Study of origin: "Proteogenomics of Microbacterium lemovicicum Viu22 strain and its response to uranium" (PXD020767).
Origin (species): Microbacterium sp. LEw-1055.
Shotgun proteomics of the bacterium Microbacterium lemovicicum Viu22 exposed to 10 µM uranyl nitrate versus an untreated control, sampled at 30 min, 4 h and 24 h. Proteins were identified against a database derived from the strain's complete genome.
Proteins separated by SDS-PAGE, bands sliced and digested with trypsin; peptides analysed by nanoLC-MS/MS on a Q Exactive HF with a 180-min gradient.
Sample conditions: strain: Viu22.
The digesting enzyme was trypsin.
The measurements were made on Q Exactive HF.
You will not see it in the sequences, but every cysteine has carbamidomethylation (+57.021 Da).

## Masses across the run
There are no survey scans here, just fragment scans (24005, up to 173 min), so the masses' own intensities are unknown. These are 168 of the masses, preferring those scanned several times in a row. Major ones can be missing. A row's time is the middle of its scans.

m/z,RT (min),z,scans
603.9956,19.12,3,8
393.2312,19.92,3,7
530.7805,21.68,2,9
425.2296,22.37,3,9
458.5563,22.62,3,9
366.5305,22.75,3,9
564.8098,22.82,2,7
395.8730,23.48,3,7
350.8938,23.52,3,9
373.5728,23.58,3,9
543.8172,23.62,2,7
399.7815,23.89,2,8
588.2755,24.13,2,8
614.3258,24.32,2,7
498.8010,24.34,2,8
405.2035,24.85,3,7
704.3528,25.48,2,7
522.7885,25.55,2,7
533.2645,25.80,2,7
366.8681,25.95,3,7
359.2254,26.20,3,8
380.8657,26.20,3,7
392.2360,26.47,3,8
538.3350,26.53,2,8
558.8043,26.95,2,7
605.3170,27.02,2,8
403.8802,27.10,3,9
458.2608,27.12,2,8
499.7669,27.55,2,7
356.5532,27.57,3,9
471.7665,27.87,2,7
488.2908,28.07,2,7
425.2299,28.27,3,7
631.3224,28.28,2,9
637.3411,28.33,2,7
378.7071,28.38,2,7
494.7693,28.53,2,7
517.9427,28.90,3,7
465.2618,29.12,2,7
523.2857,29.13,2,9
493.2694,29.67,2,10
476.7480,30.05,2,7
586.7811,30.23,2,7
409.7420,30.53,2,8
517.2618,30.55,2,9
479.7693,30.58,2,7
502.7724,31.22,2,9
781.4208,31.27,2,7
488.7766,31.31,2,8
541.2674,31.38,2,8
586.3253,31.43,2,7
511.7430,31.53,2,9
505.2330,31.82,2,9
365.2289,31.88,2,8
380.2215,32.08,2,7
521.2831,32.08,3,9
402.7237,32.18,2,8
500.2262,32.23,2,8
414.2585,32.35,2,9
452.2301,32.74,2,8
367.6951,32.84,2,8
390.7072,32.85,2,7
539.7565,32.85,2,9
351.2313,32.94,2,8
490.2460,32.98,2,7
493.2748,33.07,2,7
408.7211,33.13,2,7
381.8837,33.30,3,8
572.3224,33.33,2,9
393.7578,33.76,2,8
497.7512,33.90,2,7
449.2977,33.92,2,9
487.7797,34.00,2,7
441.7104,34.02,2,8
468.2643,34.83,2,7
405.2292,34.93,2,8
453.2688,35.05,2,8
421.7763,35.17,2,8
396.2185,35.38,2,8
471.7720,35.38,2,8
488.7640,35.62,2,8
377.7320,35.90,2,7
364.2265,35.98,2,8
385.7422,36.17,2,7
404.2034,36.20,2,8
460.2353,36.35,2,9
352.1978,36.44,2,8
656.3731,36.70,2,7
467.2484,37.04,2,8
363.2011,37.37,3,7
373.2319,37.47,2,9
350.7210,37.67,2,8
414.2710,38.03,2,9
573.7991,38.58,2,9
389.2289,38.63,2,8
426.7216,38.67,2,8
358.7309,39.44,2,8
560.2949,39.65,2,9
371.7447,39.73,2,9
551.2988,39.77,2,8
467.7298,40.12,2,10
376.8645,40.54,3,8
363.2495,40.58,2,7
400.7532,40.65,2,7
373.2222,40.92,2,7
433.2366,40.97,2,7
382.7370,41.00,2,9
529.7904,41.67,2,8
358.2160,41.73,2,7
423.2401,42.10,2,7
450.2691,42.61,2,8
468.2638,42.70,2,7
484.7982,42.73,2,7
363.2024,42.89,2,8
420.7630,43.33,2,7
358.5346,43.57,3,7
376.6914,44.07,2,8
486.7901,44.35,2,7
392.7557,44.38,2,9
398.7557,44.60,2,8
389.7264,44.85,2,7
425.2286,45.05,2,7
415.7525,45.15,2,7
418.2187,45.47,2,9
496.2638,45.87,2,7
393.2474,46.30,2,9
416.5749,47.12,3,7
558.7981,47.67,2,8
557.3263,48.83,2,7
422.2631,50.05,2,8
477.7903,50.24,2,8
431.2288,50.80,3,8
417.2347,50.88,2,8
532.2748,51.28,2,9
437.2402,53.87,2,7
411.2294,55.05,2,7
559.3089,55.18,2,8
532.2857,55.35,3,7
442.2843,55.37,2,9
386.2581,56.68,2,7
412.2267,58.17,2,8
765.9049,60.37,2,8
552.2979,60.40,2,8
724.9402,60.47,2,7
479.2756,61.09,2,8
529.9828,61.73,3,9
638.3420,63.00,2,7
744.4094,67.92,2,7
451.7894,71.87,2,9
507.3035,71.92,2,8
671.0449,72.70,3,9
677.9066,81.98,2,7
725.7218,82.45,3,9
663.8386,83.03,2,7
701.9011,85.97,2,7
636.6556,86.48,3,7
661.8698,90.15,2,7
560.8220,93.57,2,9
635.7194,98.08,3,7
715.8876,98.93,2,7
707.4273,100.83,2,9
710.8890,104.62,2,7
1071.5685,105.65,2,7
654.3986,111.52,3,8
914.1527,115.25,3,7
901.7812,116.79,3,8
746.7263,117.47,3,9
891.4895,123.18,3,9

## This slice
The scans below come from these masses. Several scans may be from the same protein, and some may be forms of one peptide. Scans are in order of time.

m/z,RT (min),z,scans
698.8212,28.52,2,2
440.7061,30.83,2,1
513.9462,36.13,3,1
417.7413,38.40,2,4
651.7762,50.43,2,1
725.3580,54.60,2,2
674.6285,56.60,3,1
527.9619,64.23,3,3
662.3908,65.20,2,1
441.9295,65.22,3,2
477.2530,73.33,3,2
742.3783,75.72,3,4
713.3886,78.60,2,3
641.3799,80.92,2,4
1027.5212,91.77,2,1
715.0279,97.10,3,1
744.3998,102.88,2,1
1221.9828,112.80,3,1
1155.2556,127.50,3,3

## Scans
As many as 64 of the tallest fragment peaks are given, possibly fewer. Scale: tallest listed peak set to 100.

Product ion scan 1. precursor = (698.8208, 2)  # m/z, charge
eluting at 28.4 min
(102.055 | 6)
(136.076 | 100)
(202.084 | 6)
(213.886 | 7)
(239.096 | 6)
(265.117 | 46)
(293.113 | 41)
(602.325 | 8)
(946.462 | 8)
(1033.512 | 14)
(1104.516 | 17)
Peaks accounted for: 602.33 -> y5, 946.46 -> y9, 1104.52 -> y11, 293.11 -> b2, 265.12 -> a2, 202.08 -> internal-SGG, 102.06 -> E immonium, 136.08 -> Y immonium
Candidates, best first:
1) YEASGGTEANELR (fairly confident, 90%)

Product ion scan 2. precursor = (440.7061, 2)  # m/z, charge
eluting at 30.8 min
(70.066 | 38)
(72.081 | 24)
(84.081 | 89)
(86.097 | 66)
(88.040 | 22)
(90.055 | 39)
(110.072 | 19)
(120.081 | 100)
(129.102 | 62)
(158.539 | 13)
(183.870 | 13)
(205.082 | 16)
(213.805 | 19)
Peaks accounted for: 90.06 -> y1, 205.08 -> y2, 72.08 -> V immonium, 84.08 -> K-NH3 immonium, 88.04 -> D immonium, 120.08 -> F immonium
Candidates, best first:
1) KVADDFDA (fairly confident, 90%)

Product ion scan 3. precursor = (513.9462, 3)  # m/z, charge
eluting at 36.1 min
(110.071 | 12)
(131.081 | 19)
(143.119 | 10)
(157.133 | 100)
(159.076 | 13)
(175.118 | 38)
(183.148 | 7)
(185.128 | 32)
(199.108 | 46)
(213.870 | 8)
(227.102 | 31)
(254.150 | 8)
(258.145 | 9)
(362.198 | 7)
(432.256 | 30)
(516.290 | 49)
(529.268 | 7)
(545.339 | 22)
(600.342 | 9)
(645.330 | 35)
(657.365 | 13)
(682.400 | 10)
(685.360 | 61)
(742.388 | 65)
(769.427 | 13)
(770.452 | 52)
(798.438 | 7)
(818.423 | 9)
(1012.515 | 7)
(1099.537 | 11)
Peaks accounted for: 175.12 -> y1, 516.29 -> y5, 645.33 -> y6, 742.39 -> y7, 529.27 -> b5, 685.36 -> b7, 798.44 -> b8, 657.37 -> a7, 770.45 -> a8, 258.15 -> internal-TGV
Candidates, best first:
1) VRDTGVGLPEGQVGR (fairly confident, 90%)
Source protein: histidine kinase (MTE01_03870, A0A4Y3QH12, Microbacterium testaceum)
Probable second peptide in the scan: ALSAVSDQSHIASVR/3 at m/z 514.27, with 185.13 -> b2, 432.26 -> y4, 545.34 -> y5, 682.40 -> y6, 769.43 -> y7, 1012.52 -> y9

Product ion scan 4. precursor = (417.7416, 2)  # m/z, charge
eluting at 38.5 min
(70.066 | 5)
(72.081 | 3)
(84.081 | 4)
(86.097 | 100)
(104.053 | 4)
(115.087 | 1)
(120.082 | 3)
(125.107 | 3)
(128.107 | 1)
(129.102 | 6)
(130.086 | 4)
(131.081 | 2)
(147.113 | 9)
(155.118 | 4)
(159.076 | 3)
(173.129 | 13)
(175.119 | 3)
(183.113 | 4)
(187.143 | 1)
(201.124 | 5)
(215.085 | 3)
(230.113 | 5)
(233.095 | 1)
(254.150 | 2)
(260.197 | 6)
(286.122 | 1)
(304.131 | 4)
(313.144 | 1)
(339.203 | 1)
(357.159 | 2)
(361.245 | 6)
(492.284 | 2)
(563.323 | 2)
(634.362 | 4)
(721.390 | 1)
Peaks accounted for: 147.11 -> y1, 260.20 -> y2, 361.25 -> y3, 492.28 -> y4, 563.32 -> y5, 634.36 -> y6, 721.39 -> y7, 201.12 -> b2, 129.10 -> y1-H2O, 130.09 -> y1-NH3, 183.11 -> b2-H2O, 254.15 -> b3-H2O, 173.13 -> a2, 131.08 -> internal-SA-CO, 159.08 -> internal-SA, 215.09 -> internal-MT-H2O, 230.11 -> internal-SAA, 233.10 -> internal-MT, 286.12 -> internal-AMT-H2O, 304.13 -> internal-AMT, 84.08 -> K-NH3 immonium, 86.10 -> L/I immonium, 104.05 -> M immonium
Candidates, best first:
1) LSAAMTLK (confident, 99%)
Source protein: Leucine dehydrogenase (ldh_1, A0A4Y3QLJ8, Microbacterium testaceum)

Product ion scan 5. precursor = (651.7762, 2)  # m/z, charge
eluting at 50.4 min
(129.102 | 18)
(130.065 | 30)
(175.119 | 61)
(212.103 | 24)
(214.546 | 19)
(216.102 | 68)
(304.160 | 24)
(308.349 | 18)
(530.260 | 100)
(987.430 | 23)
Peaks accounted for: 175.12 -> y1, 304.16 -> y2, 530.26 -> y4, 987.43 -> y8, 212.10 -> internal-PN
Candidates, best first:
1) WEPNMDPEER (fairly confident, 90%)

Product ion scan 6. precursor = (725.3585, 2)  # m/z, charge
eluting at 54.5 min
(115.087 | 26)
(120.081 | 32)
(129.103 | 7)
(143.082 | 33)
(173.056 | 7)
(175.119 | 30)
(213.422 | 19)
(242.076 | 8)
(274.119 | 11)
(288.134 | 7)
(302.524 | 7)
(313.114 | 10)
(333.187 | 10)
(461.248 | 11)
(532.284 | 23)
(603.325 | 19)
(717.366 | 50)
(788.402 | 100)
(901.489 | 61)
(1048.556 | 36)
Peaks accounted for: 175.12 -> y1, 333.19 -> y3, 461.25 -> y4, 532.28 -> y5, 603.33 -> y6, 717.37 -> y7, 788.40 -> y8, 901.49 -> y9, 1048.56 -> y10, 143.08 -> b2, 115.09 -> a2, 173.06 -> internal-DG, 120.08 -> F immonium
Candidates, best first:
1) AADGSFLANAAQASR (confident, 99%)

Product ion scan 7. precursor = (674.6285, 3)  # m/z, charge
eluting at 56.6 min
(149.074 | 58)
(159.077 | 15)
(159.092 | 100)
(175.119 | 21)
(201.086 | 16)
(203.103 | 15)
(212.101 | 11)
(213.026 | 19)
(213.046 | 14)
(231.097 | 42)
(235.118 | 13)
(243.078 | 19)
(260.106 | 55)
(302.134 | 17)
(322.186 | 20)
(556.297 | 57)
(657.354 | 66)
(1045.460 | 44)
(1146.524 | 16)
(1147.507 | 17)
Peaks accounted for: 175.12 -> y1, 322.19 -> y2, 556.30 -> y4, 657.35 -> y5, 1045.46 -> y9, 1146.52 -> y10, 260.11 -> b2, 243.08 -> b2-NH3, 159.08 -> internal-TG, 201.09 -> internal-EA, 203.10 -> internal-TE-CO, 231.10 -> internal-TE, 235.12 -> internal-PH, 302.13 -> internal-TEA, 159.09 -> W immonium
Candidates, best first:
1) MQTEAEWTGDTDTPHFR (fairly confident, 90%)

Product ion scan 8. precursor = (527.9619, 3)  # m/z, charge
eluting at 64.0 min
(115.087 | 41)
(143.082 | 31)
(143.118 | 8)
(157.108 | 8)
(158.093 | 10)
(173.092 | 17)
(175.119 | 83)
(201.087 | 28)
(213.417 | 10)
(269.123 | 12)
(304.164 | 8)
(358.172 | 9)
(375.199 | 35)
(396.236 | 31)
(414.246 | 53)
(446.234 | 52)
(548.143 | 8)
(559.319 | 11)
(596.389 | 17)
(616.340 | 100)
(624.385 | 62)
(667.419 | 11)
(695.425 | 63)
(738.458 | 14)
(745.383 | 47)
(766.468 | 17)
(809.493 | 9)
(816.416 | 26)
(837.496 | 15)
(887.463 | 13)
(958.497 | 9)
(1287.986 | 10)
Peaks accounted for: 175.12 -> y1, 304.16 -> y2, 375.20 -> y3, 446.23 -> y4, 559.32 -> y5, 616.34 -> y6, 745.38 -> y7, 816.42 -> y8, 887.46 -> y9, 958.50 -> y10, 414.25 -> b4, 624.39 -> b6, 695.43 -> b7, 766.47 -> b8, 837.50 -> b9, 157.11 -> y1-H2O, 158.09 -> y1-NH3, 358.17 -> y3-NH3, 396.24 -> b4-H2O, 596.39 -> a6, 738.46 -> a8, 115.09 -> internal-AA-CO, 143.08 -> internal-AA, 173.09 -> internal-AE-CO, 201.09 -> internal-AE
Candidates, best first:
1) RGVTPLAAAEGLAAER (confident, 99%)
Source protein: Leucine dehydrogenase (ldh_1, A0A4Y3QLJ8, Microbacterium testaceum)

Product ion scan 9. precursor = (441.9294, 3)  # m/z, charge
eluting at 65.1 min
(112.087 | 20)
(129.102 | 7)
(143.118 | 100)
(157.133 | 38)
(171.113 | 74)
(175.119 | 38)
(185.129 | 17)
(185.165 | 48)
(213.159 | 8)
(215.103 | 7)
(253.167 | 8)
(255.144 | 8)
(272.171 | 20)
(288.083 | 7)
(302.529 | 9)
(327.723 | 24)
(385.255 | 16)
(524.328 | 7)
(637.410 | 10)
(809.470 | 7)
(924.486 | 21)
Peaks accounted for: 175.12 -> y1, 272.17 -> y2, 385.26 -> y3, 327.72 -> y5++, 171.11 -> b2, 255.14 -> y2-NH3, 524.33 -> y4-NH3, 637.41 -> y5-NH3, 924.49 -> y8-NH3, 143.12 -> a2, 157.13 -> internal-AL-CO, 185.13 -> internal-AL, 185.17 -> internal-LV-CO, 213.16 -> internal-LV, 215.10 -> internal-VD, 288.08 -> internal-DGD, 112.09 -> R-NH3 immonium
Candidates, best first:
1) VALVDGDLRLPR (fairly confident, 90%)

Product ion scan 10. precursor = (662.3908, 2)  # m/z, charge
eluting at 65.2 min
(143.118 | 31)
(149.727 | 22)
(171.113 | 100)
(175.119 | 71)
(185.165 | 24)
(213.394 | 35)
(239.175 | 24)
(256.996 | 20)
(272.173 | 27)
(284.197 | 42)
Same neutral mass as scan 9, in a different charge state and at about the same time. Shared peaks include that scan's b2, y1 and y2.
Peaks accounted for: 175.12 -> y1, 272.17 -> y2, 171.11 -> b2, 284.20 -> b3, 143.12 -> a2
Candidates, best first:
1) VALVDGDLRLPR (fairly confident, 90%)

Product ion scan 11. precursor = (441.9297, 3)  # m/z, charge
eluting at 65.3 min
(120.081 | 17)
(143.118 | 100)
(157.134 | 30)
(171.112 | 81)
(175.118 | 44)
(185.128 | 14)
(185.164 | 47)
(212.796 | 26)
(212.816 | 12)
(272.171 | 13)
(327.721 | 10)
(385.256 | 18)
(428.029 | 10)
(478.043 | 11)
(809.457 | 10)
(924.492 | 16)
Same neutral mass as scan 10, at another charge and at about the same time. The peaks in common include that scan's b2, y1 and y2.
Peaks accounted for: 175.12 -> y1, 272.17 -> y2, 385.26 -> y3, 327.72 -> y5++, 171.11 -> b2, 809.46 -> y7-NH3, 924.49 -> y8-NH3, 143.12 -> a2, 157.13 -> internal-AL-CO, 185.13 -> internal-AL
Candidates, best first:
1) VALVDGDLRLPR (fairly confident, 90%)

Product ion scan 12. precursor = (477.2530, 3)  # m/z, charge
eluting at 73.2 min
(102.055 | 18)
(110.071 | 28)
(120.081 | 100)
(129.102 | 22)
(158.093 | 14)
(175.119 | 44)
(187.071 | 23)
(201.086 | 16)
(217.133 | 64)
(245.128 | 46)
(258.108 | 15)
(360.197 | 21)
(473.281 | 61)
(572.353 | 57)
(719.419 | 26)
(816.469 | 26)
Peaks accounted for: 175.12 -> y1, 360.20 -> y3, 473.28 -> y4, 572.35 -> y5, 719.42 -> y6, 816.47 -> y7, 258.11 -> b3, 158.09 -> y1-NH3, 187.07 -> internal-GE, 201.09 -> internal-EA, 217.13 -> internal-PF-CO, 245.13 -> internal-PF, 102.06 -> E immonium, 120.08 -> F immonium
Candidates, best first:
1) AGEAEGVPFVLNAR (confident, 99%)
Source protein: Carboxyvinyl-carboxyphosphonate phosphorylmutase (MTE01_07850, A0A4Y3QL05, Microbacterium testaceum)

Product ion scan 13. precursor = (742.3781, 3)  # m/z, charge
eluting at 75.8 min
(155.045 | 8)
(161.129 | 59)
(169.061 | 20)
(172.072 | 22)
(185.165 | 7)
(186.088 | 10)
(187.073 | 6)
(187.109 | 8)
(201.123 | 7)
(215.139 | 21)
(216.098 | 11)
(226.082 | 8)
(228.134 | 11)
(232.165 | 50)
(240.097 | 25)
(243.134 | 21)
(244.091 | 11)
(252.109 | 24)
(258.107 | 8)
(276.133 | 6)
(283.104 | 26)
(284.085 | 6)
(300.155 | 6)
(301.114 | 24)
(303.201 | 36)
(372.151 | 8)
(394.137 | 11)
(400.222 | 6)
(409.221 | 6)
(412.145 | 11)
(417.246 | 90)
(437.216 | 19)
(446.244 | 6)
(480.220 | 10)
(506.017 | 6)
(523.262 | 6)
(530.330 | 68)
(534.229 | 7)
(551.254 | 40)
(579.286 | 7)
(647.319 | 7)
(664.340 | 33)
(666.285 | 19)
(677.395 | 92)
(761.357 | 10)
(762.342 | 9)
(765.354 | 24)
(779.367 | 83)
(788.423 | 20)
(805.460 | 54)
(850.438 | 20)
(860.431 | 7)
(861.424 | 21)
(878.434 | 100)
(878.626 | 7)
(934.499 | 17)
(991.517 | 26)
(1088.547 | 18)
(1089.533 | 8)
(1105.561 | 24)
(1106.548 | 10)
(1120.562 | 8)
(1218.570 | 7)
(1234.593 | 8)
Peaks accounted for: none made
Candidates, best first: unidentified

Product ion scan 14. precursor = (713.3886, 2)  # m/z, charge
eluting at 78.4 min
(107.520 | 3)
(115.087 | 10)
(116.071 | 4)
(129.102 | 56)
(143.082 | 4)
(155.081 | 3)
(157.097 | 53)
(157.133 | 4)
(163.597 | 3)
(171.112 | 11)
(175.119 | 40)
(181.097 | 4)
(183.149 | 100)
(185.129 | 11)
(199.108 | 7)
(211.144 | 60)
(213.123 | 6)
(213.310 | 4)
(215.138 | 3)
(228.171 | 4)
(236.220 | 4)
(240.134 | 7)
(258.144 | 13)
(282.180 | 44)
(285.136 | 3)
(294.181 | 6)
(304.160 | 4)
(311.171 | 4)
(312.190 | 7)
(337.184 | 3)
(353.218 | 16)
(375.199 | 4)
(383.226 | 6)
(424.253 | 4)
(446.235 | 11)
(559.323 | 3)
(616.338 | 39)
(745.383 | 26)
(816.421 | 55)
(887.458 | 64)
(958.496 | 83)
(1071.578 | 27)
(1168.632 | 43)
Against scan 8, this peptide measures about 156.10 Da lighter. Shared peaks include that scan's y3, y4, y5, y6, y7, y8, y9 and y10. Moved by the same mass: that scan's b4 to 258.14 (b3 here).
Peaks accounted for: 175.12 -> y1, 304.16 -> y2, 375.20 -> y3, 446.24 -> y4, 559.32 -> y5, 616.34 -> y6, 745.38 -> y7, 816.42 -> y8, 887.46 -> y9, 958.50 -> y10, 1071.58 -> y11, 1168.63 -> y12, 157.10 -> b2, 258.14 -> b3, 240.13 -> b3-H2O, 337.18 -> b4-H2O, 129.10 -> a2, 115.09 -> internal-AA-CO, 143.08 -> internal-AA, 157.13 -> internal-LA-CO, 171.11 -> internal-GL, 181.10 -> internal-TP-H2O, 183.15 -> internal-PL-CO, 185.13 -> internal-LA, 199.11 -> internal-TP, 211.14 -> internal-PL, 282.18 -> internal-PLA, 294.18 -> internal-TPL-H2O, 312.19 -> internal-TPL, 353.22 -> internal-PLAA, 383.23 -> internal-TPLA, 424.25 -> internal-PLAAA
Candidates, best first:
1) GVTPLAAAEGLAAER (confident, 99%)
Source protein: Leucine dehydrogenase (ldh_1, A0A4Y3QLJ8, Microbacterium testaceum)

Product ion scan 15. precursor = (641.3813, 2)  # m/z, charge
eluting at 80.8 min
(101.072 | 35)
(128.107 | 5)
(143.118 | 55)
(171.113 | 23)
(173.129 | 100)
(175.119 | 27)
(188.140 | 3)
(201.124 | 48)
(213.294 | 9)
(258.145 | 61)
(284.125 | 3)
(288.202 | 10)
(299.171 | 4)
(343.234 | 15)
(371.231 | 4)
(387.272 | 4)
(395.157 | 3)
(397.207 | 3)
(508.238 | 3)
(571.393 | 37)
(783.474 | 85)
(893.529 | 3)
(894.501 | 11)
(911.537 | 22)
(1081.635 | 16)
Peaks accounted for: 175.12 -> y1, 288.20 -> y2, 387.27 -> y3, 571.39 -> y5, 783.47 -> y7, 911.54 -> y8, 1081.64 -> y10, 201.12 -> b2, 258.15 -> b3, 371.23 -> b4, 893.53 -> y8-H2O, 894.50 -> y8-NH3, 173.13 -> a2, 343.23 -> a4, 143.12 -> internal-IG-CO, 171.11 -> internal-IG, 284.13 -> internal-PDA, 299.17 -> internal-GIQ, 397.21 -> internal-PDAL, 101.07 -> Q immonium
Candidates, best first:
1) SIGIQPDALVLR (confident, 99%)
Source protein: CTP synthase (pyrG, A0A147EUK1, Microbacterium testaceum)

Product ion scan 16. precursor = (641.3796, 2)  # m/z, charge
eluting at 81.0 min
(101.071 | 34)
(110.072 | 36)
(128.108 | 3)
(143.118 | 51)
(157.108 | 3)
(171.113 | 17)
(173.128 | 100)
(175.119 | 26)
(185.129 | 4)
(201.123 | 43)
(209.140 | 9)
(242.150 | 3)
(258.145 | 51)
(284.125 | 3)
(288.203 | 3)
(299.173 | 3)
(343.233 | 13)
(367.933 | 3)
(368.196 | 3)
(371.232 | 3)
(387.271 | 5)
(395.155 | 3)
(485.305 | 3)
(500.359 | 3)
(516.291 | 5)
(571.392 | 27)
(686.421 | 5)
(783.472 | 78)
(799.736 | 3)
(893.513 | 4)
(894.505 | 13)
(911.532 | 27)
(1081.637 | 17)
Same precursor as scan 15 and at about the same time. Shared peaks include that scan's b4, y1, y2, y3, y5, y7, y8 and y10.
Peaks accounted for: 175.12 -> y1, 288.20 -> y2, 387.27 -> y3, 500.36 -> y4, 571.39 -> y5, 686.42 -> y6, 783.47 -> y7, 911.53 -> y8, 1081.64 -> y10, 201.12 -> b2, 258.15 -> b3, 371.23 -> b4, 157.11 -> y1-H2O, 893.51 -> y8-H2O, 894.51 -> y8-NH3, 173.13 -> a2, 343.23 -> a4, 143.12 -> internal-IG-CO, 171.11 -> internal-IG, 185.13 -> internal-AL, 242.15 -> internal-IQ, 284.13 -> internal-PDA, 299.17 -> internal-GIQ, 101.07 -> Q immonium
Candidates, best first:
1) SIGIQPDALVLR (confident, 99%)
Source protein: CTP synthase (pyrG, A0A147EUK1, Microbacterium testaceum)

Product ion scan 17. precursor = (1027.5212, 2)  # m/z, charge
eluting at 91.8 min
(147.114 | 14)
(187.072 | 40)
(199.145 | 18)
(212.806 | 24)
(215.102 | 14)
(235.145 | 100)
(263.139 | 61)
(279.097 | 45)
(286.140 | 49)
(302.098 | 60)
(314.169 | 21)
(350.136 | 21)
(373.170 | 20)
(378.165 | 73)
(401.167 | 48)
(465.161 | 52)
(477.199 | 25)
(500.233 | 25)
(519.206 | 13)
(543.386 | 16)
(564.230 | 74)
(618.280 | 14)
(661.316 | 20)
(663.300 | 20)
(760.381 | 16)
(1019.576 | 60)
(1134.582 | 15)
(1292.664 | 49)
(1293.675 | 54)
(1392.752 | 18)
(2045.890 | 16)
Peaks accounted for: 147.11 -> y1, 543.39 -> y5, 1019.58 -> y9, 1292.66 -> y12, 263.14 -> b2, 378.17 -> b3, 564.23 -> b5, 663.30 -> b6, 235.15 -> a2, 187.07 -> internal-DA, 199.15 -> internal-VV, 215.10 -> internal-DV, 279.10 -> internal-YD, 286.14 -> internal-ADV, 302.10 -> internal-DAD, 314.17 -> internal-DVV, 350.14 -> internal-YDA, 373.17 -> internal-VGTD, 401.17 -> internal-DADV, 465.16 -> internal-YDAD, 477.20 -> internal-DPTY, 661.32 -> internal-PTYDLA, 1293.68 -> y12 M+1
Candidates, best first:
1) VYDADVVGTDPTYDLAVIK (confident, 99%)

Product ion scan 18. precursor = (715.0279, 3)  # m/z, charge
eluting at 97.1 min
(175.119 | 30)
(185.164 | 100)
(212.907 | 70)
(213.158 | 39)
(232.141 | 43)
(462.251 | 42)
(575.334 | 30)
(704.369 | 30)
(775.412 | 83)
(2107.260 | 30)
Peaks accounted for: 175.12 -> y1, 232.14 -> y2, 462.25 -> y4, 575.33 -> y5, 704.37 -> y6, 775.41 -> y7, 213.16 -> b2, 185.16 -> a2
Candidates, best first:
1) VIGEASPDATNAELAELMVGR (fairly confident, 90%)

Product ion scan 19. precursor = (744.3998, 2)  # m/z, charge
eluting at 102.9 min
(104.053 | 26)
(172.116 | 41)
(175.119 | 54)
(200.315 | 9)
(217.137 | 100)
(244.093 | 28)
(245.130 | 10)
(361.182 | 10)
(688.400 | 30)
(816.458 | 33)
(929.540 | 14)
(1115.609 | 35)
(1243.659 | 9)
Peaks accounted for: 175.12 -> y1, 361.18 -> y3, 688.40 -> y6, 816.46 -> y7, 929.54 -> y8, 1115.61 -> y10, 1243.66 -> y11, 245.13 -> b2, 217.14 -> a2, 244.09 -> internal-QD, 104.05 -> M immonium
Candidates, best first:
1) MIQDALQTLLADR (confident, 99%)

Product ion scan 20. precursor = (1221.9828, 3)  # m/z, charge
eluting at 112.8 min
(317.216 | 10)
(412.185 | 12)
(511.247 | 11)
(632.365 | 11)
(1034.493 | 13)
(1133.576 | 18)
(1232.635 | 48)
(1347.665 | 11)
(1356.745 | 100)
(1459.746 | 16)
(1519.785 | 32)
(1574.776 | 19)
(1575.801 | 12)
Peaks accounted for: 317.22 -> y3, 632.37 -> y6, 1356.75 -> y14, 1519.79 -> y15, 1034.49 -> b8, 1133.58 -> b9, 1232.64 -> b10, 1459.75 -> b12, 1574.78 -> b13, 511.25 -> internal-PAGGEV
Candidates, best first:
1) NPFRVEYQVVNLDKLSELYPAGGEVTISDLVAK (fairly confident, 90%)

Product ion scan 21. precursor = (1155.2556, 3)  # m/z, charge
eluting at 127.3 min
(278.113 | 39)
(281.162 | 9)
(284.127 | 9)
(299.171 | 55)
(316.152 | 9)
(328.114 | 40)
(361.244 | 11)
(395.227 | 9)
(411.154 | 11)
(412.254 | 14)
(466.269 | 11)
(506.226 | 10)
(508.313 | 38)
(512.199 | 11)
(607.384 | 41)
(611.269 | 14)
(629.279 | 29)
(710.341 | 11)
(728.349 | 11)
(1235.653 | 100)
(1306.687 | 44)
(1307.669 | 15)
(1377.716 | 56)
Peaks accounted for: 361.24 -> y3, 508.31 -> y4, 607.38 -> y5, 1235.65 -> y11, 1306.69 -> y12, 1377.72 -> y13, 299.17 -> b3, 412.25 -> b4, 281.16 -> b3-H2O, 395.23 -> b4-NH3, 466.27 -> b5-NH3, 710.34 -> b7-NH3, 278.11 -> internal-YN, 316.15 -> internal-LDS, 328.11 -> internal-PDD, 506.23 -> internal-YNLD, 629.28 -> internal-PDDTTV
Candidates, best first:
1) QVAIADENGPSSLLYNLDSVAAPDDTTVVFTLK (fairly confident, 90%)

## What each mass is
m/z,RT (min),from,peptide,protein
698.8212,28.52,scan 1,YEASGGTEANELR,-
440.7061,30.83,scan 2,KVADDFDA,-
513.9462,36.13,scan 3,VRDTGVGLPEGQVGR,histidine kinase (A0A4Y3QH12)
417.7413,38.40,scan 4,LSAAMTLK,Leucine dehydrogenase (A0A4Y3QLJ8)
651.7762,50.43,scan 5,WEPNMDPEER,-
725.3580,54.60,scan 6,AADGSFLANAAQASR,-
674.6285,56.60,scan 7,MQTEAEWTGDTDTPHFR,-
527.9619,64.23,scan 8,RGVTPLAAAEGLAAER,Leucine dehydrogenase (A0A4Y3QLJ8)
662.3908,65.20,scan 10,VALVDGDLRLPR,-
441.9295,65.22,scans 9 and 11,VALVDGDLRLPR,-
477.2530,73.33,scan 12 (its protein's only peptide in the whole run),AGEAEGVPFVLNAR,Carboxyvinyl-carboxyphosphonate phosphorylmutase (A0A4Y3QL05) (rests on one peptide)
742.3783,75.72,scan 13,not assigned,-
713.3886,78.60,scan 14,GVTPLAAAEGLAAER,Leucine dehydrogenase (A0A4Y3QLJ8)
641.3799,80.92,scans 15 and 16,SIGIQPDALVLR,pyrG
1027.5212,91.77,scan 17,VYDADVVGTDPTYDLAVIK,-
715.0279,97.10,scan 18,VIGEASPDATNAELAELMVGR,-
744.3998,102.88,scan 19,MIQDALQTLLADR,-
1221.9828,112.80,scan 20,NPFRVEYQVVNLDKLSELYPAGGEVTISDLVAK,-
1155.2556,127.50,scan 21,QVAIADENGPSSLLYNLDSVAAPDDTTVVFTLK,-

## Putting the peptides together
- Scans 4, 8 and 14: 3 peptides of Leucine dehydrogenase (ldh_1, A0A4Y3QLJ8, Microbacterium testaceum). These scans cover residues 61-68 and 331-346 of its 357 residues.